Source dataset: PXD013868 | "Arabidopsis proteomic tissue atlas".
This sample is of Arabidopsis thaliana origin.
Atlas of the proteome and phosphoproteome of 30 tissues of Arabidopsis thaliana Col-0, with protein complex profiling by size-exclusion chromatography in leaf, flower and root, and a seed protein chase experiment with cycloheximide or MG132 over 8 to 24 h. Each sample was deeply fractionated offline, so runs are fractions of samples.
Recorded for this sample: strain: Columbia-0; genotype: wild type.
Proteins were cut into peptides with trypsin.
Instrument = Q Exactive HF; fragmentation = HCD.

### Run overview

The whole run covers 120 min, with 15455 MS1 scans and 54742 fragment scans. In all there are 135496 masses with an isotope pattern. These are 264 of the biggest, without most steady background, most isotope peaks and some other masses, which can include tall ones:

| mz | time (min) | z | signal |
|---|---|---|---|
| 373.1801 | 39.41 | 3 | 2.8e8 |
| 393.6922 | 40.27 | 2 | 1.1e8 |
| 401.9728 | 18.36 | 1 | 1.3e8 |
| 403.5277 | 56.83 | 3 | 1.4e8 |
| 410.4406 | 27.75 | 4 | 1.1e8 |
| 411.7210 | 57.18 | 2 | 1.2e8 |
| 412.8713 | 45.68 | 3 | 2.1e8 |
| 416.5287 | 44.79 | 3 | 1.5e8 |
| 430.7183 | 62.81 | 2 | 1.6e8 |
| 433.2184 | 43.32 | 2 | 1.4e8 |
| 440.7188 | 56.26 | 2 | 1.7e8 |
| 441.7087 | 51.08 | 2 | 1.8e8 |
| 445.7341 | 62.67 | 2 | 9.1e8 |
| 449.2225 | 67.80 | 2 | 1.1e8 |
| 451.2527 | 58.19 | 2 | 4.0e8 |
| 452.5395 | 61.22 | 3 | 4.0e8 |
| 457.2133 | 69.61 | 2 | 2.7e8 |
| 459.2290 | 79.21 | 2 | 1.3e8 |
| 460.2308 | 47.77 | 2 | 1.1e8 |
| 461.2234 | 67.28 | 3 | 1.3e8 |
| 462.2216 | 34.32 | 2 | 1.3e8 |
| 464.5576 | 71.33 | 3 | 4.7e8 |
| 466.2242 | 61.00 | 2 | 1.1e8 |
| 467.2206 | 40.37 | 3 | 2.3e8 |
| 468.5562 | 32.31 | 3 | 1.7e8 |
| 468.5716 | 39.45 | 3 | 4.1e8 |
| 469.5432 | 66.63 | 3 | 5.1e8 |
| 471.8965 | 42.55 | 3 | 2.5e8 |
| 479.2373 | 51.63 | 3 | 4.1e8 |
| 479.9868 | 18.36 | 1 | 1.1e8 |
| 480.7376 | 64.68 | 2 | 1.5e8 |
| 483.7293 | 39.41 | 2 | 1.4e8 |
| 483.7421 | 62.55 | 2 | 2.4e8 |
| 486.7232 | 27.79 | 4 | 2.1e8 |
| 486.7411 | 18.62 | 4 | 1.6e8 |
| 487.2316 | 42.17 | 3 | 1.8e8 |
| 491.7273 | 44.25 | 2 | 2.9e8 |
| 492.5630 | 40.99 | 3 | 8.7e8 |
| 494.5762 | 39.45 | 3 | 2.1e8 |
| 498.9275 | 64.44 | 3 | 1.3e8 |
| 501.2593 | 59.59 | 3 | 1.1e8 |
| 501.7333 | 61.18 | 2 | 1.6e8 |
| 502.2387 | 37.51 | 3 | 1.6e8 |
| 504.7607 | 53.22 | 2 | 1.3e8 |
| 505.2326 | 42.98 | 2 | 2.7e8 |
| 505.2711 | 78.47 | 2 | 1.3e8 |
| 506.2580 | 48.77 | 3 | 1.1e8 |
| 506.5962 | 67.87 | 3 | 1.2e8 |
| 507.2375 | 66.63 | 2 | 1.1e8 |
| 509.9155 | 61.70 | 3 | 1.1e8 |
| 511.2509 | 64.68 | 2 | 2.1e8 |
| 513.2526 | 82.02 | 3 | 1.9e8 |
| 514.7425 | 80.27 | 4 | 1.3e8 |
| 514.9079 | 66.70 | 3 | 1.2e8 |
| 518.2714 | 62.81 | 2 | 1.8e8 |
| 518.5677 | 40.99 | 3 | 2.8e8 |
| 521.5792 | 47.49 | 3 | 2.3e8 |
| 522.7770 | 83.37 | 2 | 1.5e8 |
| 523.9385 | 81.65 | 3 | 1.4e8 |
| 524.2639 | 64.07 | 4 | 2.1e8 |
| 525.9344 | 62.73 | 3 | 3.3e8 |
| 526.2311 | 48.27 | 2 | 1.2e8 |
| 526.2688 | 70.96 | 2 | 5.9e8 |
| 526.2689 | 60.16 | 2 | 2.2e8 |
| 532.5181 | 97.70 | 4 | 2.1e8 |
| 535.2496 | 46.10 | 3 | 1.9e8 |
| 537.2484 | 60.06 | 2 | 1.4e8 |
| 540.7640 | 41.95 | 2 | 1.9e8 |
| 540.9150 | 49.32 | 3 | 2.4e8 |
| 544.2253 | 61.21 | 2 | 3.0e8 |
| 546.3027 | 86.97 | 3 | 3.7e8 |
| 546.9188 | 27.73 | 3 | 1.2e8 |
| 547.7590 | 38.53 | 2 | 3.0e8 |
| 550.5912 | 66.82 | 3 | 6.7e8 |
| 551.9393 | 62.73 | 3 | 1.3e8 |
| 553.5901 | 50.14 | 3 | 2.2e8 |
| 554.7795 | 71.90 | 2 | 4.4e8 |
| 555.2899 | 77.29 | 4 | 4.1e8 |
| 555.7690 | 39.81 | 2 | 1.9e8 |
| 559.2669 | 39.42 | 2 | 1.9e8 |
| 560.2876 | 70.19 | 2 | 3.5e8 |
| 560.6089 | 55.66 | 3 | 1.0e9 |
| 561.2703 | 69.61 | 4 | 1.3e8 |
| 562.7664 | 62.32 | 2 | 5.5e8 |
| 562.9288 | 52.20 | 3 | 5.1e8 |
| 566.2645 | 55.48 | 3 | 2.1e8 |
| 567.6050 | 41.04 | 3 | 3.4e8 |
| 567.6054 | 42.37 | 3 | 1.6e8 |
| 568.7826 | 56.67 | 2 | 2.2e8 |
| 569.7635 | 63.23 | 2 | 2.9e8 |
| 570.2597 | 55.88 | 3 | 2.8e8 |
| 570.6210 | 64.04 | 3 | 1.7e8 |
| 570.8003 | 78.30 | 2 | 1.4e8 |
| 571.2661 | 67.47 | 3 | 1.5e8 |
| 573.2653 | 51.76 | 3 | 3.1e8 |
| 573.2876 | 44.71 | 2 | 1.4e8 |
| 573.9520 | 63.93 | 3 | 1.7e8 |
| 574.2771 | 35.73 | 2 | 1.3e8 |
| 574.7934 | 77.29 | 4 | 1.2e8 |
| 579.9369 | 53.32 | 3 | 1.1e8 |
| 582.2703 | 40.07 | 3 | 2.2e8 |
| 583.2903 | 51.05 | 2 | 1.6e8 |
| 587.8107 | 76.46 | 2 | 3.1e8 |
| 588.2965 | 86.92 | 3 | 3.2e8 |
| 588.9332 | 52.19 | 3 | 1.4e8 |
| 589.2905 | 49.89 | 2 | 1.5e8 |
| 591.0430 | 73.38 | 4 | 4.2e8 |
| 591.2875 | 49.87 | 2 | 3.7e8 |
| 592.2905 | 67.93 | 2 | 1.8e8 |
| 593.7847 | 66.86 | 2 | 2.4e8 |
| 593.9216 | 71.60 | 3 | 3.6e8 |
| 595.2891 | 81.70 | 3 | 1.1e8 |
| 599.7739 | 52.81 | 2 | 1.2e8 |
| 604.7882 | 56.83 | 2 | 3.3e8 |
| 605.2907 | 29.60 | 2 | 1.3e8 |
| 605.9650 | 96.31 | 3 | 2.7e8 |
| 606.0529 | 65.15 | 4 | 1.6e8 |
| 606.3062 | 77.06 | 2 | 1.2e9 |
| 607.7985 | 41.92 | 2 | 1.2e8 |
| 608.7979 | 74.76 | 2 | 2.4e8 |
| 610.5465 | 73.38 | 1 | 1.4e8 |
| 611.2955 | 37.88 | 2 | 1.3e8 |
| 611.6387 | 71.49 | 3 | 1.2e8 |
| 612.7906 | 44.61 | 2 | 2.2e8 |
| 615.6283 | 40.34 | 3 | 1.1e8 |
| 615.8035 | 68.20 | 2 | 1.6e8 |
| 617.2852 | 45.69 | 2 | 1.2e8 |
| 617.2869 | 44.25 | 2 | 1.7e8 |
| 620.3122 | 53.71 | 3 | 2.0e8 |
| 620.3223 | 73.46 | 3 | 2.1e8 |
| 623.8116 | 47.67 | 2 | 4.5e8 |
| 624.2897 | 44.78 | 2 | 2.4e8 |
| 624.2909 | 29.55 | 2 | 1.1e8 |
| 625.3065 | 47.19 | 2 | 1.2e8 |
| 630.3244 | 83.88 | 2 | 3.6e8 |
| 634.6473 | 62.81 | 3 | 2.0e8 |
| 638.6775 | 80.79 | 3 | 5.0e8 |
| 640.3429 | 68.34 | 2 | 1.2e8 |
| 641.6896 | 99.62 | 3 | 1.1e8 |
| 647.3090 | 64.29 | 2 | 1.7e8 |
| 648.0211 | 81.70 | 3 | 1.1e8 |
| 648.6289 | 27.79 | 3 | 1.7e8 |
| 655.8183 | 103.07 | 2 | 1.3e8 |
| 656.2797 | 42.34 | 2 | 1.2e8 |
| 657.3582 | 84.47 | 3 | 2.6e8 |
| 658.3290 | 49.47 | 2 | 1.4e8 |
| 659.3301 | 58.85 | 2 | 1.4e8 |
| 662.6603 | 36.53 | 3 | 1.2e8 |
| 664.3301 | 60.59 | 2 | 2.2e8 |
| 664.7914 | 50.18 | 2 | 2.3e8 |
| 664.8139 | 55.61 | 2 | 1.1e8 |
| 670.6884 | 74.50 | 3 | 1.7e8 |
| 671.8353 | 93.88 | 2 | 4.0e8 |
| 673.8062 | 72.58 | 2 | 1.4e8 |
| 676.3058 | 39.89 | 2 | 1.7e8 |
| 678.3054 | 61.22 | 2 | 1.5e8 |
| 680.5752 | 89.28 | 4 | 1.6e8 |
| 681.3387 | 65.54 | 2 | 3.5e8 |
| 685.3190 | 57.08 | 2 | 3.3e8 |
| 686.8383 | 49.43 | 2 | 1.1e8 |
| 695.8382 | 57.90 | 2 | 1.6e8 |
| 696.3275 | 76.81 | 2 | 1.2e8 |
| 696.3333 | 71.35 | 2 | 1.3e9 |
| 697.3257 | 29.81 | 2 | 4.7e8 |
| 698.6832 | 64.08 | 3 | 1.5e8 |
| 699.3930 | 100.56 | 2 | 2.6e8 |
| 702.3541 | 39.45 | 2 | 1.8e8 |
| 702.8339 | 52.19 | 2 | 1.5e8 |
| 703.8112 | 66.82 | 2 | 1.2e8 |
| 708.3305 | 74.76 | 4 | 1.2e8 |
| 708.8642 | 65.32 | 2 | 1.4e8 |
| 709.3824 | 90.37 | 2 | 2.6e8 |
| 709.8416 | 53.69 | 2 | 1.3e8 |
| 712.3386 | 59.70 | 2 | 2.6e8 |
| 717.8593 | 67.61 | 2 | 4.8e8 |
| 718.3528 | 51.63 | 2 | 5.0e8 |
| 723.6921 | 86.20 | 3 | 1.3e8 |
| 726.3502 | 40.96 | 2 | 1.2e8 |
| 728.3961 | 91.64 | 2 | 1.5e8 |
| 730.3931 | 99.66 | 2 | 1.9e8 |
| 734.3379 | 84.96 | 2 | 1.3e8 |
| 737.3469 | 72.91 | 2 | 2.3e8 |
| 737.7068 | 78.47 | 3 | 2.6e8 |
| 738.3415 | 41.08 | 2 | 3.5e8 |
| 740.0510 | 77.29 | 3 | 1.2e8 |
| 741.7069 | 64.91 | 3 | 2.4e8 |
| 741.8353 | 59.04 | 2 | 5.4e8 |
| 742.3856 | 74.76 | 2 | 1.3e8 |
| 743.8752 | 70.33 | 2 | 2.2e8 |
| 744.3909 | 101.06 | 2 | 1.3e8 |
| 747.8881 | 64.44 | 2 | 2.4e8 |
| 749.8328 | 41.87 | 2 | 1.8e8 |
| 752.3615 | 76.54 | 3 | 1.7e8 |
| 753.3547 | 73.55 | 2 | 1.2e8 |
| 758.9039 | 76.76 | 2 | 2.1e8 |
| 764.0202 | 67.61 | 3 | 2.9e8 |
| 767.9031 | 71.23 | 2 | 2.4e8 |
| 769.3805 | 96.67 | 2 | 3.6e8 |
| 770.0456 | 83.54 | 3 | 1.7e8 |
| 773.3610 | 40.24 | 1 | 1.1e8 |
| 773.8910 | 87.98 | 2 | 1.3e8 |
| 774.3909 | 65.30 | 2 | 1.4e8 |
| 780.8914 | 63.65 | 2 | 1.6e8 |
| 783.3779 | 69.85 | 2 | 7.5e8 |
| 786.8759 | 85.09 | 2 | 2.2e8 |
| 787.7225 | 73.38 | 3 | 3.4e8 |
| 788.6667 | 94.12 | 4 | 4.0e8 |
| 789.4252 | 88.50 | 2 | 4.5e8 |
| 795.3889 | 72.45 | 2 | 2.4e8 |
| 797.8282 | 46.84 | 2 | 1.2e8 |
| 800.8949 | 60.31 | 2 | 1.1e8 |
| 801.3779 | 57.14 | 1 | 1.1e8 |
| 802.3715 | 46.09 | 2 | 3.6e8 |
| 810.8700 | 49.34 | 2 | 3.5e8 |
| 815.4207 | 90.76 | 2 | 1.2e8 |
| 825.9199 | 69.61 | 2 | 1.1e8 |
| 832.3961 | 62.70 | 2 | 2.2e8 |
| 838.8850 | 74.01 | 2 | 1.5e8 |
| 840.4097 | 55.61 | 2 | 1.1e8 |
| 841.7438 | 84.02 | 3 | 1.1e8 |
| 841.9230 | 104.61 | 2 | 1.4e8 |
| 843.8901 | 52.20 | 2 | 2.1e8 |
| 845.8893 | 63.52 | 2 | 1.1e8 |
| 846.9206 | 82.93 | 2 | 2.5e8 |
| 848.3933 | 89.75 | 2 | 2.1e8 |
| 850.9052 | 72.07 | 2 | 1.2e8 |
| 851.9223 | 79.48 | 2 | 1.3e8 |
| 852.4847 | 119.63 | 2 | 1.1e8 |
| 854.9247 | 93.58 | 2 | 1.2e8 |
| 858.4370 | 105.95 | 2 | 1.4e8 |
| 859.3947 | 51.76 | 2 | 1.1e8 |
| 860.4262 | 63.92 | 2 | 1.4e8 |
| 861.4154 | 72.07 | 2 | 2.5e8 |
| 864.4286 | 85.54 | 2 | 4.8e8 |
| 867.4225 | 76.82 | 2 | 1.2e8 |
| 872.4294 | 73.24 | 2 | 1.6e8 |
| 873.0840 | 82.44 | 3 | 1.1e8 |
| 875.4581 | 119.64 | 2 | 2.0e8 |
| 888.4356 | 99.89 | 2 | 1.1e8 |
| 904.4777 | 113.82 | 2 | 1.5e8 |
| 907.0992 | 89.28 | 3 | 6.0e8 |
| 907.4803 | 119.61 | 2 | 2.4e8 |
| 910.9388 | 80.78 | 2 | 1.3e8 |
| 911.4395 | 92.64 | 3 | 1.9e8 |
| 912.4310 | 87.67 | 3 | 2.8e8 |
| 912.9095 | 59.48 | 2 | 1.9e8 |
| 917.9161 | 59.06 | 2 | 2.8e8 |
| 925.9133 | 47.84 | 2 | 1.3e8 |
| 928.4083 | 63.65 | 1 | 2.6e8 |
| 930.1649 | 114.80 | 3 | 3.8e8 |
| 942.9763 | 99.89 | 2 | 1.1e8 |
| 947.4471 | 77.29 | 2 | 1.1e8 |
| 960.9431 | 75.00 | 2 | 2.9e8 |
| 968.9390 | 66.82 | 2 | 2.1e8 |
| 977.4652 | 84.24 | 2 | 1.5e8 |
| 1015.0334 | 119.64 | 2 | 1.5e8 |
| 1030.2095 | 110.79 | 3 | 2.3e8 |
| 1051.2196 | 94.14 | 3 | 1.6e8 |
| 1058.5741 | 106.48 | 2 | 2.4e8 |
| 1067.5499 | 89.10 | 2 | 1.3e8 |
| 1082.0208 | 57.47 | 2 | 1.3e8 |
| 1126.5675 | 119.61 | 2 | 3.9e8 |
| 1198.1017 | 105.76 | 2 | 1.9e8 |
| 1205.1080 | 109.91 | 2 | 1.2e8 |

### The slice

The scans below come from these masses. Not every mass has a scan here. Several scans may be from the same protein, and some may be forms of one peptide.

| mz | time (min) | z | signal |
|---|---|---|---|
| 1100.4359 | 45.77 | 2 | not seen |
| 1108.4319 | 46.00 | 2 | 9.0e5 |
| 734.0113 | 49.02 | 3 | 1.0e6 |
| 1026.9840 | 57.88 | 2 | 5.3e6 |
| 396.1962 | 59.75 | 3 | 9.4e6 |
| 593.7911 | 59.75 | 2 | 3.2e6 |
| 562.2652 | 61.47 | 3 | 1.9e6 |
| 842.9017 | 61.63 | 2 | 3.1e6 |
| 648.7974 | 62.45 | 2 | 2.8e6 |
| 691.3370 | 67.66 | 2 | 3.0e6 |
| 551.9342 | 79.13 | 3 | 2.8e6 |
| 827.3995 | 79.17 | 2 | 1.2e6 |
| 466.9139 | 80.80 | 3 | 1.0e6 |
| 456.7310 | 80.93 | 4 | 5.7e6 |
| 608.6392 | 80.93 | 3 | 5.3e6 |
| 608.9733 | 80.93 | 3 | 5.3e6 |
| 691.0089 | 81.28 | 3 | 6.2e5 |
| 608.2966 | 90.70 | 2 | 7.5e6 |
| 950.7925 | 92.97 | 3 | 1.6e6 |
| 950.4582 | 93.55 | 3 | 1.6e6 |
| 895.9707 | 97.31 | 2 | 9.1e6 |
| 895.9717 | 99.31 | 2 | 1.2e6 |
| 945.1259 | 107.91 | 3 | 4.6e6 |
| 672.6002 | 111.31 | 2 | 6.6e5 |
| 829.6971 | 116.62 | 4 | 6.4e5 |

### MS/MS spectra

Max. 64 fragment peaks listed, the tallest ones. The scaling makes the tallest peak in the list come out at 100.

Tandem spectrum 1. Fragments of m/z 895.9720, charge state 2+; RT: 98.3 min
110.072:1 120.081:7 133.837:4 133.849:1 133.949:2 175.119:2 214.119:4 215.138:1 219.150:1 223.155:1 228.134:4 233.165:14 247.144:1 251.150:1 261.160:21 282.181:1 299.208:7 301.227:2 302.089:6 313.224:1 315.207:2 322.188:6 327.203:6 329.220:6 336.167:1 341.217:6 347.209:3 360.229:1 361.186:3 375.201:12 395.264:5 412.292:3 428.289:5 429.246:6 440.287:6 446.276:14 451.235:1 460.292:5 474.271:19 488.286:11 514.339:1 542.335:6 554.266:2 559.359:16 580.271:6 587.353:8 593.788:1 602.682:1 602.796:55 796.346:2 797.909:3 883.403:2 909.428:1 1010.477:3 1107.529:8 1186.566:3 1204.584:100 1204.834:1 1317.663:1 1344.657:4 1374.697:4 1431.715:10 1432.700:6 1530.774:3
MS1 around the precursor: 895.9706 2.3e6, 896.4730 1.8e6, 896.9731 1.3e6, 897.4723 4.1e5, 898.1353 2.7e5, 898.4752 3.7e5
Best candidate: IFVGGLPPTLTDEEFR
Estimated confidence: 0.99
Ion assignments:
110.072 1 ?
120.081 7 imm F
133.837 4 ?
133.849 1 ?
133.949 2 ?
175.119 2 y1
214.119 4 VGG internal
215.138 1 TL internal
219.150 1 FV-CO internal
223.155 1 ?
228.134 4 GGL internal
233.165 14 a2
247.144 1 FV internal
251.150 1 ?
261.160 21 b2
282.181 1 ?
299.208 7 ?
301.227 2 ?
302.089 6 ?
313.224 1 ?
315.207 2 ?
322.188 6 y2
327.203 6 VGGL internal
329.220 6 ?
336.167 1 ?
341.217 6 ?
347.209 3 ?
360.229 1 b3
361.186 3 FVGG internal
375.201 12 ?
395.264 5 ?
412.292 3 ?
428.289 5 ?
429.246 6 ?
440.287 6 ?
446.276 14 a5
451.235 1 y3
460.292 5 ?
474.271 19 b5
488.286 11 ?
514.339 1 ?
542.335 6 ?
554.266 2 y9++
559.359 16 a6
580.271 6 y4
587.353 8 b6
593.788 1 y10-H2O++
602.682 1 ?
602.796 55 y10++
796.346 2 y6
797.909 3 ?
883.403 2 ?
909.428 1 y7
1010.477 3 y8
1107.529 8 y9
1186.566 3 y10-H2O
1204.584 100 y10
1204.834 1 ?
1317.663 1 y11
1344.657 4 ?
1374.697 4 y12
1431.715 10 y13
1432.700 6 ?
1530.774 3 y14

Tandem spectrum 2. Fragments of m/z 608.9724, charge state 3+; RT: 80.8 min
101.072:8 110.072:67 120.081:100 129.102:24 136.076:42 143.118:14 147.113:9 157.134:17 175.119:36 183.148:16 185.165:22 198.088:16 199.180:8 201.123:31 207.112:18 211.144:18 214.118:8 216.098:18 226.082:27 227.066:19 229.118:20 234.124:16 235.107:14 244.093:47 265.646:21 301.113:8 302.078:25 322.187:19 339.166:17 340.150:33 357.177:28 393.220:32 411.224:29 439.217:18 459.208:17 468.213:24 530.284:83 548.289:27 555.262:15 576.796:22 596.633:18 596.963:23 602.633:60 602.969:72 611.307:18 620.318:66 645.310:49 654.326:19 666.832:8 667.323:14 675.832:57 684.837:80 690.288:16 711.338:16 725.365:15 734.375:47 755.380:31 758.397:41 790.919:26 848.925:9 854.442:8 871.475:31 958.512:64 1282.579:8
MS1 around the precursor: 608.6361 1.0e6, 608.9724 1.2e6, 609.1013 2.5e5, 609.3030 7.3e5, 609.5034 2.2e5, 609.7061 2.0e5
Best candidate: QDLVESGHSLLDHAFR via the M+1 peak
Estimated confidence: 0.99
Ion assignments:
101.072 8 a1
110.072 67 imm H
120.081 100 imm F
129.102 24 ?
136.076 42 ?
143.118 14 ?
147.113 9 ?
157.134 17 ?
175.119 36 y1
183.148 16 ?
185.165 22 ?
198.088 16 ?
199.180 8 ?
201.123 31 SL internal
207.112 18 ?
211.144 18 ?
214.118 8 ?
216.098 18 a2
226.082 27 b2-H2O
227.066 19 b2-NH3
229.118 20 DL internal
234.124 16 ?
235.107 14 ?
244.093 47 b2
265.646 21 y4++
301.113 8 ?
302.078 25 ?
322.187 19 y2
339.166 17 b3-H2O
340.150 33 b3-NH3
357.177 28 b3
393.220 32 y3
411.224 29 ?
439.217 18 b4-NH3
459.208 17 ?
468.213 24 b9-H2O++
530.284 83 y4
548.289 27 y9++
555.262 15 ?
576.796 22 y10++
596.633 18 ?
596.963 23 ?
602.633 60 precursor-H2O+++
602.969 72 precursor-NH3+++
611.307 18 y11-H2O++
620.318 66 y11++
645.310 49 y5
654.326 19 ?
666.832 8 ?
667.323 14 ?
675.832 57 y12-H2O++
684.837 80 y12++
690.288 16 ?
711.338 16 b7-H2O
725.365 15 y13-H2O++
734.375 47 y13++
755.380 31 ?
758.397 41 y6
790.919 26 y14++
848.925 9 ?
854.442 8 y7-NH3
871.475 31 y7
958.512 64 y8
1282.579 8 ?

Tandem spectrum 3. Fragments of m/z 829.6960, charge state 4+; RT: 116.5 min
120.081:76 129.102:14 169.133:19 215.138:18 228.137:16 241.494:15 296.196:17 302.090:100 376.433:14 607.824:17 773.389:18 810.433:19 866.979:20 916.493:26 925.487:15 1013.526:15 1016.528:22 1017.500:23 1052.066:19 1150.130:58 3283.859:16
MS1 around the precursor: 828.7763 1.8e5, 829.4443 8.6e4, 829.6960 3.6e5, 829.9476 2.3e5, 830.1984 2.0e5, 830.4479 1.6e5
Best candidate: ITVSC[Carbamidomethyl]IENVPVATVVLGEHLHLSVGDDLLSK via the M+1 peak
Estimated confidence: 0.30
Other possibilities: ITVSC[Carbamidomethyl]IEN[Deamidated]VPVATVVLGEHLHLSVGDDLLSK (prob. 0.30)
Ion assignments, assuming the first:
120.081 76 ?
129.102 14 y1-H2O
169.133 19 ?
215.138 18 b2
228.137 16 ?
241.494 15 ?
296.196 17 b3-H2O
302.090 100 ?
376.433 14 ?
607.824 17 ?
773.389 18 y14-NH3++
810.433 19 y15++
866.979 20 y16++
916.493 26 y17++
925.487 15 ?
1013.526 15 ?
1016.528 22 b9
1017.500 23 ?
1052.066 19 y20++
1150.130 58 y22++
3283.859 16 ?

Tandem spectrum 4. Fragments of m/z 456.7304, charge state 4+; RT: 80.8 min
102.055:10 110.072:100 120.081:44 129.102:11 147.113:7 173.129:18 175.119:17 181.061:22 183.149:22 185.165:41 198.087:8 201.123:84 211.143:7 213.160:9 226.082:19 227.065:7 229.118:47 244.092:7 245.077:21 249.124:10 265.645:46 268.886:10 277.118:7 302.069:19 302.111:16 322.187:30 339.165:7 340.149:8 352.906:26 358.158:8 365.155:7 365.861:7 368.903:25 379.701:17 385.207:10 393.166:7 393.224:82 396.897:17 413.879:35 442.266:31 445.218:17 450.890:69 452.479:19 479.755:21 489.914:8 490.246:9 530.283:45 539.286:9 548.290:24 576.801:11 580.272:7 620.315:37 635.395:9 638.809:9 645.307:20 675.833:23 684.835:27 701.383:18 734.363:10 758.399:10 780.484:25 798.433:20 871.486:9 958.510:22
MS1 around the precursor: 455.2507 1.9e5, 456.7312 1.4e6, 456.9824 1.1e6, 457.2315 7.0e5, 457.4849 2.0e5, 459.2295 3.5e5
Best candidate: QDLVESGHSLLDHAFR
Estimated confidence: 0.99
Ion assignments:
102.055 10 imm E
110.072 100 imm H
120.081 44 imm F
129.102 11 ?
147.113 7 ?
173.129 18 SL-CO internal
175.119 17 y1
181.061 22 ?
183.149 22 ?
185.165 41 LV-CO internal
198.087 8 ?
201.123 84 SL internal
211.143 7 ?
213.160 9 LV internal
226.082 19 b2-H2O
227.065 7 b2-NH3
229.118 47 DL internal
244.092 7 b2
245.077 21 ?
249.124 10 ?
265.645 46 y4++
268.886 10 ?
277.118 7 ?
302.069 19 ?
302.111 16 ?
322.187 30 y2
339.165 7 b3-H2O
340.149 8 b3-NH3
352.906 26 ?
358.158 8 ?
365.155 7 ?
365.861 7 y9+++
368.903 25 ?
379.701 17 y6++
385.207 10 ?
393.166 7 ?
393.224 82 y3
396.897 17 ?
413.879 35 y11+++
442.266 31 ?
445.218 17 ?
450.890 69 ?
452.479 19 precursor-NH3++++
479.755 21 y8++
489.914 8 y13+++
490.246 9 y13+++ M+1
530.283 45 y4
539.286 9 y9-H2O++
548.290 24 y9++
576.801 11 y10++
580.272 7 ?
620.315 37 y11++
635.395 9 ?
638.809 9 b12-H2O++
645.307 20 y5
675.833 23 y12-H2O++
684.835 27 y12++
701.383 18 ?
734.363 10 y13++
758.399 10 y6
780.484 25 ?
798.433 20 ?
871.486 9 y7
958.510 22 y8

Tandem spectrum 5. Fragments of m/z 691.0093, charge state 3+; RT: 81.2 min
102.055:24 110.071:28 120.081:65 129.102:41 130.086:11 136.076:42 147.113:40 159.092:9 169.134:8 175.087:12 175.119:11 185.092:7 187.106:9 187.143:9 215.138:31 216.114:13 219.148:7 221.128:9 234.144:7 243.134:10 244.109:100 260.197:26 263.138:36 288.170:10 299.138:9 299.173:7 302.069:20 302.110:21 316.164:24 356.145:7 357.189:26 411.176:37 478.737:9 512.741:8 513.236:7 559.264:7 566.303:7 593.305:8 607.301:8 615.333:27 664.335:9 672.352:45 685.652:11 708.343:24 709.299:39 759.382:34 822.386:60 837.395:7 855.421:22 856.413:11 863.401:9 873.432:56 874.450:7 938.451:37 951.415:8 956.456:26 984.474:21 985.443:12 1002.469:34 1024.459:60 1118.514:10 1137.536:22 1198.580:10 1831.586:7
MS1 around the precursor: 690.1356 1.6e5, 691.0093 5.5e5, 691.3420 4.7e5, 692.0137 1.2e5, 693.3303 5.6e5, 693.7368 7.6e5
Best candidate: SWHPVTFTLENSGPEEIK
Estimated confidence: 0.99
Ion assignments:
102.055 24 imm E
110.071 28 imm H
120.081 65 imm F
129.102 41 y1-H2O
130.086 11 y1-NH3
136.076 42 ?
147.113 40 y1
159.092 9 imm W
169.134 8 ?
175.087 12 ?
175.119 11 ?
185.092 7 ?
187.106 9 ?
187.143 9 TL-CO internal
215.138 31 TL internal
216.114 13 ?
219.148 7 ?
221.128 9 ?
234.144 7 ?
243.134 10 LE internal
244.109 100 ?
260.197 26 y2
263.138 36 ?
288.170 10 ?
299.138 9 ?
299.173 7 ?
302.069 20 ?
302.110 21 ?
316.164 24 ?
356.145 7 PEE internal
357.189 26 ?
411.176 37 b3
478.737 9 b8++
512.741 8 ?
513.236 7 ?
559.264 7 ?
566.303 7 ?
593.305 8 ?
607.301 8 b5
615.333 27 y5
664.335 9 ?
672.352 45 y6
685.652 11 ?
708.343 24 b6
709.299 39 ?
759.382 34 y7
822.386 60 ?
837.395 7 b7-H2O
855.421 22 b7
856.413 11 y8-NH3
863.401 9 ?
873.432 56 y8
874.450 7 ?
938.451 37 b8-H2O
951.415 8 ?
956.456 26 b8
984.474 21 y9-H2O
985.443 12 y9-NH3
1002.469 34 y9
1024.459 60 ?
1118.514 10 ?
1137.536 22 ?
1198.580 10 b10
1831.586 7 ?

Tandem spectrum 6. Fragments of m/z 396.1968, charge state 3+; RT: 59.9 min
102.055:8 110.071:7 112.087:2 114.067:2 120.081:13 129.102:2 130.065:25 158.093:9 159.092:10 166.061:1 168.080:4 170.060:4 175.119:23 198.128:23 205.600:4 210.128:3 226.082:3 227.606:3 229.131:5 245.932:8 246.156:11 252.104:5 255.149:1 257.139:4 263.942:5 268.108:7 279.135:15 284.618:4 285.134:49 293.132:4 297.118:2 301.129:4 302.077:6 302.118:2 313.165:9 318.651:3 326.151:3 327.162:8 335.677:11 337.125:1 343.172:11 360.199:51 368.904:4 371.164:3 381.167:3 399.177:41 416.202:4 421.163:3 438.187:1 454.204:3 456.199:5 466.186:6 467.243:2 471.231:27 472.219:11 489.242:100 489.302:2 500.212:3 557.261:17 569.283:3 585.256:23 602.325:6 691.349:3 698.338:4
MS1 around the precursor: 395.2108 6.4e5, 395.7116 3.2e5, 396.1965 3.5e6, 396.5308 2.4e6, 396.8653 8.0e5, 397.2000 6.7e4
Best candidate: FHNWLENAR
Estimated confidence: 0.99
Ion assignments:
102.055 8 imm E
110.071 7 imm H
112.087 2 imm R-NH3
114.067 2 ?
120.081 13 imm F
129.102 2 ?
130.065 25 ?
158.093 9 y1-NH3
159.092 10 imm W
166.061 1 ?
168.080 4 ?
170.060 4 ?
175.119 23 y1
198.128 23 ?
205.600 4 ?
210.128 3 ?
226.082 3 ?
227.606 3 ?
229.131 5 y2-NH3
245.932 8 ?
246.156 11 y2
252.104 5 ?
255.149 1 ?
257.139 4 a2
263.942 5 ?
268.108 7 ?
279.135 15 ?
284.618 4 b4-NH3++
285.134 49 b2
293.132 4 b4++
297.118 2 ?
301.129 4 NW internal
302.077 6 ?
302.118 2 ?
313.165 9 ?
318.651 3 ?
326.151 3 ?
327.162 8 ?
335.677 11 ?
337.125 1 ?
343.172 11 y3-NH3
360.199 51 y3
368.904 4 ?
371.164 3 ?
381.167 3 b3-H2O
399.177 41 b3
416.202 4 ?
421.163 3 ?
438.187 1 HNW internal
454.204 3 ?
456.199 5 ?
466.186 6 ?
467.243 2 ?
471.231 27 y4-H2O
472.219 11 y4-NH3
489.242 100 y4
489.302 2 ?
500.212 3 ?
557.261 17 a4
569.283 3 ?
585.256 23 b4
602.325 6 y5
691.349 3 ?
698.338 4 b5

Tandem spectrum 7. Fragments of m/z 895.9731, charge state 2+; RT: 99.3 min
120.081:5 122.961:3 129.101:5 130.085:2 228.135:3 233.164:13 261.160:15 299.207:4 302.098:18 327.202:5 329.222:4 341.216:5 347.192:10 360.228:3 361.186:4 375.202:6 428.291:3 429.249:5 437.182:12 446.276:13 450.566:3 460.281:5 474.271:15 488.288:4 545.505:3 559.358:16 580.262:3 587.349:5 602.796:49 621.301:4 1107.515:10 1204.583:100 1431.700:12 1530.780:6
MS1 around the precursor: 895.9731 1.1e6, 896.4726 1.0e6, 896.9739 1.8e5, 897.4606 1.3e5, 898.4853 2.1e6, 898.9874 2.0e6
Same precursor as scan 1. Recurring here: scan 1's b2, b3, b5, b6, y10, y10++, y13 and y14.
Best candidate: IFVGGLPPTLTDEEFR
Estimated confidence: 0.90
Ion assignments:
120.081 5 imm F
122.961 3 ?
129.101 5 ?
130.085 2 ?
228.135 3 GGL internal
233.164 13 a2
261.160 15 b2
299.207 4 ?
302.098 18 ?
327.202 5 VGGL internal
329.222 4 ?
341.216 5 ?
347.192 10 ?
360.228 3 b3
361.186 4 FVGG internal
375.202 6 ?
428.291 3 ?
429.249 5 ?
437.182 12 ?
446.276 13 a5
450.566 3 ?
460.281 5 ?
474.271 15 b5
488.288 4 ?
545.505 3 ?
559.358 16 a6
580.262 3 ?
587.349 5 b6
602.796 49 y10++
621.301 4 ?
1107.515 10 ?
1204.583 100 y10
1431.700 12 y13
1530.780 6 y14

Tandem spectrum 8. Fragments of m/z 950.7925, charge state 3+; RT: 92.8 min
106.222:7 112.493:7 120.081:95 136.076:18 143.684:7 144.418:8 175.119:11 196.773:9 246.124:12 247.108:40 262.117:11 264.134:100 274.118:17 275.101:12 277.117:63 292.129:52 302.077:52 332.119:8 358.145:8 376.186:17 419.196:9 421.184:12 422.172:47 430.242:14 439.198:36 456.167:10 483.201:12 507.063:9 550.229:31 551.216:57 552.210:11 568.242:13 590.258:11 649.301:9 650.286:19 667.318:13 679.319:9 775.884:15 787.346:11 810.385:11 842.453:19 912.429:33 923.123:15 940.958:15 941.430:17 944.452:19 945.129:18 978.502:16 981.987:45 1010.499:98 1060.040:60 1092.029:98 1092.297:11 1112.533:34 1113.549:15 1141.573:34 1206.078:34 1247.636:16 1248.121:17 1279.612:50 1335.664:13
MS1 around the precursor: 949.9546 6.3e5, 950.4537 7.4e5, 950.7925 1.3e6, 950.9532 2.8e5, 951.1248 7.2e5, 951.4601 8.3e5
Best candidate: QYFEVYGPVTDVAIM[Oxidation]YDQATNRPR via the M+1 peak
Estimated confidence: 0.90
Ion assignments:
106.222 7 ?
112.493 7 ?
120.081 95 imm F
136.076 18 imm Y
143.684 7 ?
144.418 8 ?
175.119 11 y1
196.773 9 ?
246.124 12 ?
247.108 40 ?
262.117 11 ?
264.134 100 a2
274.118 17 b2-H2O
275.101 12 b2-NH3
277.117 63 FE internal
292.129 52 b2
302.077 52 ?
332.119 8 ?
358.145 8 ?
376.186 17 FEV internal
419.196 9 ?
421.184 12 b3-H2O
422.172 47 b3-NH3
430.242 14 ?
439.198 36 b3
456.167 10 ?
483.201 12 ?
507.063 9 ?
550.229 31 b4-H2O
551.216 57 b4-NH3
552.210 11 ?
568.242 13 b4
590.258 11 ?
649.301 9 b5-H2O
650.286 19 b5-NH3
667.318 13 b5
679.319 9 ?
775.884 15 y13++
787.346 11 ?
810.385 11 ?
842.453 19 y7
912.429 33 ?
923.123 15 ?
940.958 15 ?
941.430 17 ?
944.452 19 precursor-H2O+++
945.129 18 ?
978.502 16 y18-CH4SO++
981.987 45 y17++
1010.499 98 y18++
1060.040 60 ?
1092.029 98 y19++
1092.297 11 ?
1112.533 34 ?
1113.549 15 ?
1141.573 34 y20++
1206.078 34 y21++
1247.636 16 ?
1248.121 17 ?
1279.612 50 y22++
1335.664 13 ?

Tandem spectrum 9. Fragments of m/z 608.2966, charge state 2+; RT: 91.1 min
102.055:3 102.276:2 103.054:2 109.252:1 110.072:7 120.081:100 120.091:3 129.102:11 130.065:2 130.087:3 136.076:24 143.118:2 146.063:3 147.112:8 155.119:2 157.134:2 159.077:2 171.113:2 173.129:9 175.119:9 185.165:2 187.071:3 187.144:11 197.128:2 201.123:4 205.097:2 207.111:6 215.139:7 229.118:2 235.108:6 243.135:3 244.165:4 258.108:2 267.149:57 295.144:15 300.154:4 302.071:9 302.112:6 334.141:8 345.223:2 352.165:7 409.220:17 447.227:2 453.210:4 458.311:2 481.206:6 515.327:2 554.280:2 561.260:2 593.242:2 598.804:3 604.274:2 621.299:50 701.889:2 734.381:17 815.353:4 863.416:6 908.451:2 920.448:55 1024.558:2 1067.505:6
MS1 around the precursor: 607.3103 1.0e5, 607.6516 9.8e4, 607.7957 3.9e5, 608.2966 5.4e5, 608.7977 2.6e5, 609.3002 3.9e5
Best candidate: none found
Seems to contain ions of: FFGELPDFSR, 2+, precursor 607.80. Ions: y1 175.119, b2 295.144, b3 352.165, y3 409.220, b4 481.206, y5 621.299, y6 734.381, y8 920.448

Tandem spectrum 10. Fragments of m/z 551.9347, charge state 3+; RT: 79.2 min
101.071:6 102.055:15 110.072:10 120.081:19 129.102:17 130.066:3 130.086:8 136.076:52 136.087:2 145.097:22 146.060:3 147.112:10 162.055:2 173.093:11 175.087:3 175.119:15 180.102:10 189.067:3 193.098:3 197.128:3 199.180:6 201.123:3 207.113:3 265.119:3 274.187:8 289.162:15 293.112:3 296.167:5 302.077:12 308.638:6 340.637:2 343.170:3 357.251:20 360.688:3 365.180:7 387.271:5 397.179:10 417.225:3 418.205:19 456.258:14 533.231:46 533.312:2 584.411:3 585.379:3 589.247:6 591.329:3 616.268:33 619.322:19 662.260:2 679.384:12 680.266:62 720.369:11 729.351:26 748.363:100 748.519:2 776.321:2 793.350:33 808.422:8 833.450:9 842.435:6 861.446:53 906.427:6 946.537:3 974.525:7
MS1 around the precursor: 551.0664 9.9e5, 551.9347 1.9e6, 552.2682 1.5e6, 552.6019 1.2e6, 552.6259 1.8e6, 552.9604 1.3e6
Best candidate: ARDLYEILM[Oxidation]DENR
Estimated confidence: 0.99
Ion assignments:
101.071 6 ?
102.055 15 imm E
110.072 10 ?
120.081 19 ?
129.102 17 ?
130.066 3 ?
130.086 8 ?
136.076 52 imm Y
136.087 2 ?
145.097 22 ?
146.060 3 ?
147.112 10 ?
162.055 2 ?
173.093 11 ?
175.087 3 ?
175.119 15 y1
180.102 10 ?
189.067 3 ?
193.098 3 ?
197.128 3 ?
199.180 6 ?
201.123 3 ?
207.113 3 ?
265.119 3 YE-CO internal
274.187 8 ?
289.162 15 y2
293.112 3 YE internal
296.167 5 ?
302.077 12 ?
308.638 6 y5-CH4SO++
340.637 2 y5++
343.170 3 b3
357.251 20 ?
360.688 3 ?
365.180 7 y6-CH4SO++
387.271 5 ?
397.179 10 y6++
417.225 3 ?
418.205 19 y3
456.258 14 b4
533.231 46 y4
533.312 2 ?
584.411 3 ?
585.379 3 ?
589.247 6 ?
591.329 3 a5
616.268 33 y5-CH4SO
619.322 19 b5
662.260 2 y5-H2O
679.384 12 ?
680.266 62 y5
720.369 11 a6
729.351 26 y6-CH4SO
748.363 100 b6
748.519 2 ?
776.321 2 y6-NH3
793.350 33 y6
808.422 8 ?
833.450 9 a7
842.435 6 y7-CH4SO
861.446 53 b7
906.427 6 y7
946.537 3 a8
974.525 7 b8

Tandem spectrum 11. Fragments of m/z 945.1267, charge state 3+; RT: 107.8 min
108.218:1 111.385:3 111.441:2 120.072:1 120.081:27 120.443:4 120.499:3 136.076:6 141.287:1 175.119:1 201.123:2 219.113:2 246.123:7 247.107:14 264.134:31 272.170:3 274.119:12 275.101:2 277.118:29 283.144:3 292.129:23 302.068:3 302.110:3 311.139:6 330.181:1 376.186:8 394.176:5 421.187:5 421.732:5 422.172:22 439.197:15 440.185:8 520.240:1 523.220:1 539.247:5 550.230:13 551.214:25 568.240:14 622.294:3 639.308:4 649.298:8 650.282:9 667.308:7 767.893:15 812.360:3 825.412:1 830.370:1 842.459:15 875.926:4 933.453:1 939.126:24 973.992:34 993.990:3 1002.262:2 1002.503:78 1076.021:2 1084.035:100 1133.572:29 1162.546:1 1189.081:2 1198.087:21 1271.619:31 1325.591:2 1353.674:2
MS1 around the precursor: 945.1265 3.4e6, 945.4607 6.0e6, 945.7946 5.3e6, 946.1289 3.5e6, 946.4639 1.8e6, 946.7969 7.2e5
Best candidate: QYFEVYGPVTDVAIMYDQATNRPR
Estimated confidence: 0.99
Ion assignments:
108.218 1 ?
111.385 3 ?
111.441 2 ?
120.072 1 ?
120.081 27 imm F
120.443 4 ?
120.499 3 ?
136.076 6 imm Y
141.287 1 ?
175.119 1 y1
201.123 2 VT internal
219.113 2 ?
246.123 7 ?
247.107 14 ?
264.134 31 a2
272.170 3 y2
274.119 12 b2-H2O
275.101 2 b2-NH3
277.118 29 FE internal
283.144 3 YF-CO internal
292.129 23 b2
302.068 3 ?
302.110 3 ?
311.139 6 YF internal
330.181 1 ?
376.186 8 FEV internal
394.176 5 ?
421.187 5 b3-H2O
421.732 5 y7++
422.172 22 b3-NH3
439.197 15 b3
440.185 8 YFE internal
520.240 1 ?
523.220 1 IMYD internal
539.247 5 YFEV internal
550.230 13 b4-H2O
551.214 25 b4-NH3
568.240 14 b4
622.294 3 ?
639.308 4 a5
649.298 8 b5-H2O
650.282 9 b5-NH3
667.308 7 b5
767.893 15 y13++
812.360 3 b6-H2O
825.412 1 y14++
830.370 1 b6
842.459 15 y7
875.926 4 y15++
933.453 1 ?
939.126 24 precursor-H2O+++
973.992 34 y17++
993.990 3 y18-NH3++
1002.262 2 ?
1002.503 78 y18++
1076.021 2 ?
1084.035 100 y19++
1133.572 29 y20++
1162.546 1 ?
1189.081 2 y21-H2O++
1198.087 21 y21++
1271.619 31 y22++
1325.591 2 ?
1353.674 2 ?

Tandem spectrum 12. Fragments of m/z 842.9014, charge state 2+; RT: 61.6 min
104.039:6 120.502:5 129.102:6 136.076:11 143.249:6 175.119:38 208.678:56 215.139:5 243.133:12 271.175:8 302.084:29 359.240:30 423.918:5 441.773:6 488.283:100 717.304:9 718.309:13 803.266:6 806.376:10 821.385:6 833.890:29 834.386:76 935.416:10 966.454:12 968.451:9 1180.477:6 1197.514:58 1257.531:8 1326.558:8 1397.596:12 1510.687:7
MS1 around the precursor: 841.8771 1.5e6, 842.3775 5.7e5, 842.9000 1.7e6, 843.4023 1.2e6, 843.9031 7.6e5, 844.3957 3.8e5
Best candidate: RFSGTQEEFDEALR
Estimated confidence: 0.90
Ion assignments:
104.039 6 ?
120.502 5 ?
129.102 6 ?
136.076 11 ?
143.249 6 ?
175.119 38 y1
208.678 56 ?
215.139 5 ?
243.133 12 ?
271.175 8 y2-NH3
302.084 29 ?
359.240 30 y3
423.918 5 ?
441.773 6 ?
488.283 100 y4
717.304 9 ?
718.309 13 ?
803.266 6 ?
806.376 10 b7
821.385 6 ?
833.890 29 precursor-H2O++
834.386 76 precursor-NH3++
935.416 10 b8
966.454 12 ?
968.451 9 ?
1180.477 6 ?
1197.514 58 b10
1257.531 8 ?
1326.558 8 b11
1397.596 12 b12
1510.687 7 b13

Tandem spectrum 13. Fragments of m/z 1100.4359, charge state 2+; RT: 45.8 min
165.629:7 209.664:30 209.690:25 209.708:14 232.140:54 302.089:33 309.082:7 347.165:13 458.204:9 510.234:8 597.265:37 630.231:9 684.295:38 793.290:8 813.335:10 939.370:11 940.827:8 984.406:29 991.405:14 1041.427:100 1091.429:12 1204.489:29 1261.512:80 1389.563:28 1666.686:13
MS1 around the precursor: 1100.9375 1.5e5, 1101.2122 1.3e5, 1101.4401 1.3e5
Best candidate: SMGGGGSGGYQGYGGNESSYDGR
Estimated confidence: 0.99
Ion assignments:
165.629 7 ?
209.664 30 ?
209.690 25 ?
209.708 14 ?
232.140 54 y2
302.089 33 ?
309.082 7 ?
347.165 13 y3
458.204 9 ?
510.234 8 y4
597.265 37 y5
630.231 9 b9-H2O
684.295 38 y6
793.290 8 b10-H2O
813.335 10 y7
939.370 11 b11
940.827 8 ?
984.406 29 y9
991.405 14 y21++
1041.427 100 y10
1091.429 12 precursor-H2O++
1204.489 29 y11
1261.512 80 y12
1389.563 28 y13
1666.686 13 y16

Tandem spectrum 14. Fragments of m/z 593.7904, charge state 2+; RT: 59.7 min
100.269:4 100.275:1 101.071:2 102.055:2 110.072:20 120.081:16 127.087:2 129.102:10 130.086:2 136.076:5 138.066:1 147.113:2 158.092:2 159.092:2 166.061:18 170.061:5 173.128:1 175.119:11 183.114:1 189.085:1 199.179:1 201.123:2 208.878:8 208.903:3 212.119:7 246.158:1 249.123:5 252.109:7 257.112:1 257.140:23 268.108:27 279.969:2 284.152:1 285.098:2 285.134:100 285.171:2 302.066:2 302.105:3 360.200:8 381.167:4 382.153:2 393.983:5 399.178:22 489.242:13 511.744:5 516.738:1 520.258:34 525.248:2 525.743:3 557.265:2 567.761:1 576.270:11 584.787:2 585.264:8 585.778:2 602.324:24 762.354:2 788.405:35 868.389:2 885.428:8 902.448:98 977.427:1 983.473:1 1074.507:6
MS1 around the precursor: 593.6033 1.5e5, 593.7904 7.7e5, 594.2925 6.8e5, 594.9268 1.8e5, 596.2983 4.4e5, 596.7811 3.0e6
The same neutral mass as scan 6, at another charge and at about the same time. Recurring here: that scan's b2, b3, y1, y2, y3, y4 and y5.
Best candidate: FHNWLENAR
Estimated confidence: 0.99
Ion assignments:
100.269 4 ?
100.275 1 ?
101.071 2 ?
102.055 2 imm E
110.072 20 imm H
120.081 16 imm F
127.087 2 ?
129.102 10 ?
130.086 2 ?
136.076 5 ?
138.066 1 ?
147.113 2 ?
158.092 2 y1-NH3
159.092 2 imm W
166.061 18 ?
170.061 5 ?
173.128 1 ?
175.119 11 y1
183.114 1 ?
189.085 1 ?
199.179 1 ?
201.123 2 ?
208.878 8 ?
208.903 3 ?
212.119 7 ?
246.158 1 y2
249.123 5 ?
252.109 7 HN internal
257.112 1 ?
257.140 23 a2
268.108 27 ?
279.969 2 ?
284.152 1 ?
285.098 2 ?
285.134 100 b2
285.171 2 ?
302.066 2 ?
302.105 3 ?
360.200 8 y3
381.167 4 b3-H2O
382.153 2 b3-NH3
393.983 5 ?
399.178 22 b3
489.242 13 y4
511.744 5 y8-NH3++
516.738 1 ?
520.258 34 y8++
525.248 2 ?
525.743 3 ?
557.265 2 ?
567.761 1 ?
576.270 11 ?
584.787 2 precursor-H2O++
585.264 8 ?
585.778 2 ?
602.324 24 y5
762.354 2 ?
788.405 35 y6
868.389 2 ?
885.428 8 y7-NH3
902.448 98 y7
977.427 1 ?
983.473 1 ?
1074.507 6 ?

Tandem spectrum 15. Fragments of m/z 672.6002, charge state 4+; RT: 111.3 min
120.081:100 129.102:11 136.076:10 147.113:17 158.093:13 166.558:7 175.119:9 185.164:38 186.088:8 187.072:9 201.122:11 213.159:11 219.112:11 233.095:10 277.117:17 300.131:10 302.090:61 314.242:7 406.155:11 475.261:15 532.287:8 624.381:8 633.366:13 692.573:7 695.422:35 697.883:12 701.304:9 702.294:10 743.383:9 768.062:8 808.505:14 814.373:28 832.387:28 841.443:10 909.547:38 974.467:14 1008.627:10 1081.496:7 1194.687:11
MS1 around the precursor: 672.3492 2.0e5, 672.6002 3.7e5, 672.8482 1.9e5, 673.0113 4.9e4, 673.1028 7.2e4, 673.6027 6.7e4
Best candidate: EMSQKDILAFEEAGEVTIANHLLK via the M+1 peak
Estimated confidence: 0.90
Ion assignments:
120.081 100 imm F
129.102 11 y1-H2O
136.076 10 ?
147.113 17 y1
158.093 13 AN-CO internal
166.558 7 ?
175.119 9 ?
185.164 38 ?
186.088 8 AN internal
187.072 9 GE internal
201.122 11 VT internal
213.159 11 ?
219.112 11 AF internal
233.095 10 a2
277.117 17 FE internal
300.131 10 ?
302.090 61 ?
314.242 7 ?
406.155 11 ?
475.261 15 ?
532.287 8 ?
624.381 8 y5
633.366 13 y12++
692.573 7 ?
695.422 35 y6
697.883 12 y13++
701.304 9 ?
702.294 10 ?
743.383 9 ?
768.062 8 ?
808.505 14 y7
814.373 28 b7-H2O
832.387 28 b7
841.443 10 ?
909.547 38 y8
974.467 14 ?
1008.627 10 y9
1081.496 7 ?
1194.687 11 y11

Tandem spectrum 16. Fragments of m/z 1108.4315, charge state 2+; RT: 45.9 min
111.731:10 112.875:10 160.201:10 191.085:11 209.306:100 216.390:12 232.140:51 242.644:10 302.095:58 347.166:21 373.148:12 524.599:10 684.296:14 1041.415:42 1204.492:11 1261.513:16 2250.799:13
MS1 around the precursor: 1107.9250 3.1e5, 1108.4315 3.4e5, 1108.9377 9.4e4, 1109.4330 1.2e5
Compared with scan 13, the neutral mass is about 15.99 Da heavier. Recurring here: that scan's y2, y3, y6, y10, y11 and y12.
Best candidate: SM[Oxidation]GGGGSGGYQGYGGNESSYDGR
Estimated confidence: 0.90
Ion assignments:
111.731 10 ?
112.875 10 ?
160.201 10 ?
191.085 11 ?
209.306 100 ?
216.390 12 ?
232.140 51 y2
242.644 10 ?
302.095 58 ?
347.166 21 y3
373.148 12 ?
524.599 10 ?
684.296 14 y6
1041.415 42 y10
1204.492 11 y11
1261.513 16 y12
2250.799 13 ?

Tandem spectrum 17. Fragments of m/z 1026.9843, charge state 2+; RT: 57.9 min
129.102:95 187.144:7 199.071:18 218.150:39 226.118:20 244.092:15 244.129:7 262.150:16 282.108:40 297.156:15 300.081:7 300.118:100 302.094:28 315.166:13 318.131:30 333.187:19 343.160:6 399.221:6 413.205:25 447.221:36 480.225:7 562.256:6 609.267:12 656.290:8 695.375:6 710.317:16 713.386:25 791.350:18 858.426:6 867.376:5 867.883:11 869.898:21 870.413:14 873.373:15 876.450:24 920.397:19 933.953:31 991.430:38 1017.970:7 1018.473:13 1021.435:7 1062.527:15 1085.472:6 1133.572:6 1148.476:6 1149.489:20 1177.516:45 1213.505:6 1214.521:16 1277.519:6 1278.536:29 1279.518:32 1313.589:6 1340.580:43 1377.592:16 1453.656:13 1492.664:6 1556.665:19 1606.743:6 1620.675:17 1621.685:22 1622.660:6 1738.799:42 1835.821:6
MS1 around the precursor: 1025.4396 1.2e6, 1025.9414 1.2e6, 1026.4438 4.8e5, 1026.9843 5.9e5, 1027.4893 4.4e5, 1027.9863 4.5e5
Best candidate: ADKPSTLYWAETQDGGDAK
Estimated confidence: 0.90
Ion assignments:
129.102 95 y1-H2O
187.144 7 ?
199.071 18 ?
218.150 39 y2
226.118 20 ?
244.092 15 GDA internal
244.129 7 ?
262.150 16 ?
282.108 40 ?
297.156 15 b3-H2O
300.081 7 ?
300.118 100 ?
302.094 28 ?
315.166 13 b3
318.131 30 ?
333.187 19 ?
343.160 6 ?
399.221 6 ?
413.205 25 ?
447.221 36 y5
480.225 7 ?
562.256 6 ?
609.267 12 ?
656.290 8 ?
695.375 6 b7-H2O
710.317 16 ?
713.386 25 b7
791.350 18 y8
858.426 6 ?
867.376 5 ?
867.883 11 ?
869.898 21 y16++
870.413 14 ?
873.373 15 ?
876.450 24 b8
920.397 19 y9
933.953 31 y17++
991.430 38 y10
1017.970 7 precursor-H2O++
1018.473 13 precursor-NH3++
1021.435 7 ?
1062.527 15 b9
1085.472 6 ?
1133.572 6 b10
1148.476 6 ?
1149.489 20 ?
1177.516 45 y11
1213.505 6 ?
1214.521 16 ?
1277.519 6 ?
1278.536 29 ?
1279.518 32 ?
1313.589 6 ?
1340.580 43 y12
1377.592 16 ?
1453.656 13 y13
1492.664 6 ?
1556.665 19 ?
1606.743 6 b14
1620.675 17 ?
1621.685 22 ?
1622.660 6 ?
1738.799 42 y16
1835.821 6 b17

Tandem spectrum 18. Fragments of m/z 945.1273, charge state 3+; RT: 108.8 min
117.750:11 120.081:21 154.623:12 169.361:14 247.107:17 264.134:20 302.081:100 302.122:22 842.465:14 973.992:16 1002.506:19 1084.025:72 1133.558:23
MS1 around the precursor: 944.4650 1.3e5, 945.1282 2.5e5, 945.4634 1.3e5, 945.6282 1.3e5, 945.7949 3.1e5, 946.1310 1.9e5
Same precursor as scan 11. Shared peaks include scan 11's y7, y17++, y18++, y19++ and y20++.
Best candidate: QYFEVYGPVTDVAIMYDQATNRPR
Estimated confidence: 0.60
Ion assignments:
117.750 11 ?
120.081 21 imm F
154.623 12 ?
169.361 14 ?
247.107 17 ?
264.134 20 a2
302.081 100 ?
302.122 22 ?
842.465 14 y7
973.992 16 y17++
1002.506 19 y18++
1084.025 72 y19++
1133.558 23 y20++

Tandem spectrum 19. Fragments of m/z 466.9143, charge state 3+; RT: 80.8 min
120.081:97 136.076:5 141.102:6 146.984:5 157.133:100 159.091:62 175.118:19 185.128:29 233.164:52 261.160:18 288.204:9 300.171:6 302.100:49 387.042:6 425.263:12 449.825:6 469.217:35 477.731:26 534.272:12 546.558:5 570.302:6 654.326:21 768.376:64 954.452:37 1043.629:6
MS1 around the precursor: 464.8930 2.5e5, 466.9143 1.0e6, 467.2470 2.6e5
Best candidate: ALFLWNNDHIR
Estimated confidence: 0.99
Ion assignments:
120.081 97 imm F
136.076 5 ?
141.102 6 ?
146.984 5 ?
157.133 100 a2
159.091 62 imm W
175.118 19 y1
185.128 29 b2
233.164 52 LF-CO internal
261.160 18 LF internal
288.204 9 y2
300.171 6 LW internal
302.100 49 ?
387.042 6 ?
425.263 12 y3
449.825 6 ?
469.217 35 y7-NH3++
477.731 26 y7++
534.272 12 y8++
546.558 5 ?
570.302 6 ?
654.326 21 y5
768.376 64 y6
954.452 37 y7
1043.629 6 ?

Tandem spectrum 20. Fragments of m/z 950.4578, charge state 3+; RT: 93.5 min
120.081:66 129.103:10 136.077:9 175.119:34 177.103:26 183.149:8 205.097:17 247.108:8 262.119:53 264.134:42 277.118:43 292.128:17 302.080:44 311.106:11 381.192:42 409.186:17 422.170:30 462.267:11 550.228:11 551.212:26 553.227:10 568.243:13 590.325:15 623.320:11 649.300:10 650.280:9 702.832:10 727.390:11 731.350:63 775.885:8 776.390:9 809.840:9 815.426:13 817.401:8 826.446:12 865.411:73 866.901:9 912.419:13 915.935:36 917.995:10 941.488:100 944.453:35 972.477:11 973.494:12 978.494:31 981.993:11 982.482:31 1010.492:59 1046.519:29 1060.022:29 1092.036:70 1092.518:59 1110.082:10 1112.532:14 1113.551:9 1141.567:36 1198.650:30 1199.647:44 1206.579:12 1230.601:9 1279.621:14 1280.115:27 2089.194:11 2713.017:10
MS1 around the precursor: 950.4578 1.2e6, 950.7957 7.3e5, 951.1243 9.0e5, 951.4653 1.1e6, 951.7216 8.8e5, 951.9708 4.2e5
Compared with scan 11, this peptide measures about 15.99 Da heavier. The peaks in common include that scan's b2, b4 and y1. Moved by the same mass, divided by the ion's charge: scan 11's y13++ to 775.885, y17++ to 981.993, y18++ to 1010.492, y19++ to 1092.036, y20++ to 1141.567.
Best candidate: QYFEVYGPVTDVAIM[Oxidation]YDQATNRPR
Estimated confidence: 0.90
Ion assignments:
120.081 66 imm F
129.103 10 ?
136.077 9 imm Y
175.119 34 y1
177.103 26 ?
183.149 8 ?
205.097 17 ?
247.108 8 ?
262.119 53 ?
264.134 42 a2
277.118 43 ?
292.128 17 b2
302.080 44 ?
311.106 11 ?
381.192 42 ?
409.186 17 ?
422.170 30 b3-NH3
462.267 11 ?
550.228 11 b4-H2O
551.212 26 b4-NH3
553.227 10 ?
568.243 13 b4
590.325 15 ?
623.320 11 ?
649.300 10 b5-H2O
650.280 9 b5-NH3
702.832 10 ?
727.390 11 ?
731.350 63 ?
775.885 8 y13++
776.390 9 y13++ M+1
809.840 9 ?
815.426 13 ?
817.401 8 ?
826.446 12 ?
865.411 73 ?
866.901 9 ?
912.419 13 ?
915.935 36 ?
917.995 10 ?
941.488 100 ?
944.453 35 precursor-H2O+++
972.477 11 ?
973.494 12 y17-NH3++
978.494 31 y18-CH4SO++
981.993 11 y17++
982.482 31 ?
1010.492 59 y18++
1046.519 29 ?
1060.022 29 ?
1092.036 70 y19++
1092.518 59 ?
1110.082 10 ?
1112.532 14 ?
1113.551 9 ?
1141.567 36 y20++
1198.650 30 ?
1199.647 44 ?
1206.579 12 ?
1230.601 9 ?
1279.621 14 y22++
1280.115 27 y22++ M+1
2089.194 11 ?
2713.017 10 ?

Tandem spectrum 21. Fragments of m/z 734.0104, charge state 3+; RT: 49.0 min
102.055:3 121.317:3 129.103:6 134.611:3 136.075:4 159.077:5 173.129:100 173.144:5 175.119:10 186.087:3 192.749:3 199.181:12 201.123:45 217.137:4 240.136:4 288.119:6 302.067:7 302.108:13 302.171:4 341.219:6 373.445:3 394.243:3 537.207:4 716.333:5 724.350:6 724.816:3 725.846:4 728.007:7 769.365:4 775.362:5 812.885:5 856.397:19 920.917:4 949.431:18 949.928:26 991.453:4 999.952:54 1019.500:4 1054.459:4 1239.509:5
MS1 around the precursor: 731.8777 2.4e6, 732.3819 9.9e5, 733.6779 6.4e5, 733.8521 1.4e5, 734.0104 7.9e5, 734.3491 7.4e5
Best candidate: TVTGESSSYAEDREAALQER via the M+1 peak
Estimated confidence: 0.90
Ion assignments:
102.055 3 imm E
121.317 3 ?
129.103 6 ?
134.611 3 ?
136.075 4 imm Y
159.077 5 TG internal
173.129 100 a2
173.144 5 ?
175.119 10 y1
186.087 3 ?
192.749 3 ?
199.181 12 ?
201.123 45 b2
217.137 4 ?
240.136 4 ?
288.119 6 TGE internal
302.067 7 ?
302.108 13 ?
302.171 4 b3
341.219 6 ?
373.445 3 ?
394.243 3 ?
537.207 4 ?
716.333 5 ?
724.350 6 ?
724.816 3 ?
725.846 4 y12++
728.007 7 precursor-NH3+++
769.365 4 y13++
775.362 5 ?
812.885 5 y14++
856.397 19 y15++
920.917 4 y16++
949.431 18 y17++
949.928 26 y17++ M+1
991.453 4 ?
999.952 54 y18++
1019.500 4 ?
1054.459 4 ?
1239.509 5 ?

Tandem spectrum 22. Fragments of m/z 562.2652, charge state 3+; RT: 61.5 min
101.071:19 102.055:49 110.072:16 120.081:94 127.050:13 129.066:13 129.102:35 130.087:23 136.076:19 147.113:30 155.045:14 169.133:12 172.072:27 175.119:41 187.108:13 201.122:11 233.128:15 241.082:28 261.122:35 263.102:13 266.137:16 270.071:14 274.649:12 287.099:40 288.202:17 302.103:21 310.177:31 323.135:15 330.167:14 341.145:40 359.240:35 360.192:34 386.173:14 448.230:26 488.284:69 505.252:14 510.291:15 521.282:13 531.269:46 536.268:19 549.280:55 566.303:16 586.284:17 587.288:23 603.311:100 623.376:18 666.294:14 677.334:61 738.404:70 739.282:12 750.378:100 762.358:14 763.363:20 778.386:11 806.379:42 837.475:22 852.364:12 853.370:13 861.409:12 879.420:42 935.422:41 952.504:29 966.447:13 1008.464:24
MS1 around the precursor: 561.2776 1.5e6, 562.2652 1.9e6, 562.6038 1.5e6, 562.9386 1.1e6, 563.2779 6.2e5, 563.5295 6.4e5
The same neutral mass as scan 12, at another charge and at about the same time. Recurring here: scan 12's b7, b8, y1, y3 and y4.
Best candidate: RFSGTQEEFDEALR
Estimated confidence: 0.90
Ion assignments:
101.071 19 imm Q
102.055 49 imm E
110.072 16 ?
120.081 94 imm F
127.050 13 ?
129.066 13 ?
129.102 35 ?
130.087 23 ?
136.076 19 ?
147.113 30 ?
155.045 14 ?
169.133 12 ?
172.072 27 ?
175.119 41 y1
187.108 13 ?
201.122 11 ?
233.128 15 ?
241.082 28 ?
261.122 35 ?
263.102 13 FD internal
266.137 16 b5-H2O++
270.071 14 ?
274.649 12 ?
287.099 40 ?
288.202 17 y2
302.103 21 ?
310.177 31 ?
323.135 15 ?
330.167 14 b6-H2O++
341.145 40 ?
359.240 35 y3
360.192 34 ?
386.173 14 ?
448.230 26 b4
488.284 69 y4
505.252 14 ?
510.291 15 ?
521.282 13 a5
531.269 46 b5-H2O
536.268 19 ?
549.280 55 b5
566.303 16 ?
586.284 17 y5-NH3
587.288 23 ?
603.311 100 y5
623.376 18 ?
666.294 14 ?
677.334 61 b6
738.404 70 ?
739.282 12 ?
750.378 100 y6
762.358 14 ?
763.363 20 ?
778.386 11 a7
806.379 42 b7
837.475 22 ?
852.364 12 ?
853.370 13 ?
861.409 12 y7-H2O
879.420 42 y7
935.422 41 b8
952.504 29 ?
966.447 13 ?
1008.464 24 y8

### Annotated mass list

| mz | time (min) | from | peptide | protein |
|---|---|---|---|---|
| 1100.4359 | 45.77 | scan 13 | SMGGGGSGGYQGYGGNESSYDGR | RNP1 |
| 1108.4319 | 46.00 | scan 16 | SM[Oxidation]GGGGSGGYQGYGGNESSYDGR | RNP1 |
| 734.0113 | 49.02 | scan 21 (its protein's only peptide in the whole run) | TVTGESSSYAEDREAALQER via the M+1 peak | AUG5 (rests on one peptide) |
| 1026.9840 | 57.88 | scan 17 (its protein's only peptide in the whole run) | ADKPSTLYWAETQDGGDAK | Probable glutamyl endopeptidase, chloroplastic (A0A178VYA2) (rests on one peptide) |
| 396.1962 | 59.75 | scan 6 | FHNWLENAR | At4g10320 |
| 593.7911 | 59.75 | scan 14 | FHNWLENAR | At4g10320 |
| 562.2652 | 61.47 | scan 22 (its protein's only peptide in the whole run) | RFSGTQEEFDEALR | CBP20 (rests on one peptide) |
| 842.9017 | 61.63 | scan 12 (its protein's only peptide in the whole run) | RFSGTQEEFDEALR | CBP20 (rests on one peptide) |
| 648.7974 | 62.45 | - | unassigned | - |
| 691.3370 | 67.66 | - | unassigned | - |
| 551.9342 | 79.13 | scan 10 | ARDLYEILM[Oxidation]DENR | MEC18.18 |
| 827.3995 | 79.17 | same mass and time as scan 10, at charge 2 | ARDLYEILM[Oxidation]DENR | MEC18.18 |
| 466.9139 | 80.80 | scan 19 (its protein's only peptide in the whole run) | ALFLWNNDHIR | B'ZETA (or a close relative) (rests on one peptide) |
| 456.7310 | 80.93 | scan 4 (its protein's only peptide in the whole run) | QDLVESGHSLLDHAFR | AUG5 (rests on one peptide) |
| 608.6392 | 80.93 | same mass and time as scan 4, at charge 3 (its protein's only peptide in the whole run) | QDLVESGHSLLDHAFR | AUG5 (rests on one peptide) |
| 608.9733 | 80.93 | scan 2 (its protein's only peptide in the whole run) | QDLVESGHSLLDHAFR via the M+1 peak | AUG5 (rests on one peptide) |
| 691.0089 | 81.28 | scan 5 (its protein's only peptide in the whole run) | SWHPVTFTLENSGPEEIK | Core-2/I-branching beta-1,6-N-acetylglucosaminyltransferase family protein (A0A5S9TYA2) (rests on one peptide) |
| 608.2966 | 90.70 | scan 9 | unassigned | - |
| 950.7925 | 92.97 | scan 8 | QYFEVYGPVTDVAIM[Oxidation]YDQATNRPR via the M+1 peak | RNP1 |
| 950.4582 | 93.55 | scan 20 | QYFEVYGPVTDVAIM[Oxidation]YDQATNRPR | RNP1 |
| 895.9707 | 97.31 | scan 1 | IFVGGLPPTLTDEEFR | RNP1 |
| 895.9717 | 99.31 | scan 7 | IFVGGLPPTLTDEEFR | RNP1 |
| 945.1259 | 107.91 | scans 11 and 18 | QYFEVYGPVTDVAIMYDQATNRPR | RNP1 |
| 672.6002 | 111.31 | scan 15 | EMSQKDILAFEEAGEVTIANHLLK via the M+1 peak | At4g10320 |
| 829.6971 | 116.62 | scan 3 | ITVSC[Carbamidomethyl]IENVPVATVVLGEHLHLSVGDDLLSK via the M+1 peak (only a guess) | At4g10320, if the peptide is right |

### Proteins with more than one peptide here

- Scans 1, 7, 8, 11, 13, 16 and 20: 3 peptides of Heterogeneous nuclear ribonucleoprotein 1 (RNP1, Q8W034). These scans cover residues 112-151 and 198-220 of its 411 residues. Scan 18 may belong here too.
- Scans 2, 4 and 21: 2 peptides of AUGMIN subunit 5 (AUG5, Q9FMB4). These scans cover residues 108-127 and 686-701 of its 796 residues.
- Scans 6, 14 and 15: 2 peptides of Isoleucine--tRNA ligase, cytoplasmic (At4g10320, F4JLM5). These scans cover residues 475-483 and 943-966 of its 1190 residues. Scan 3 may belong here too.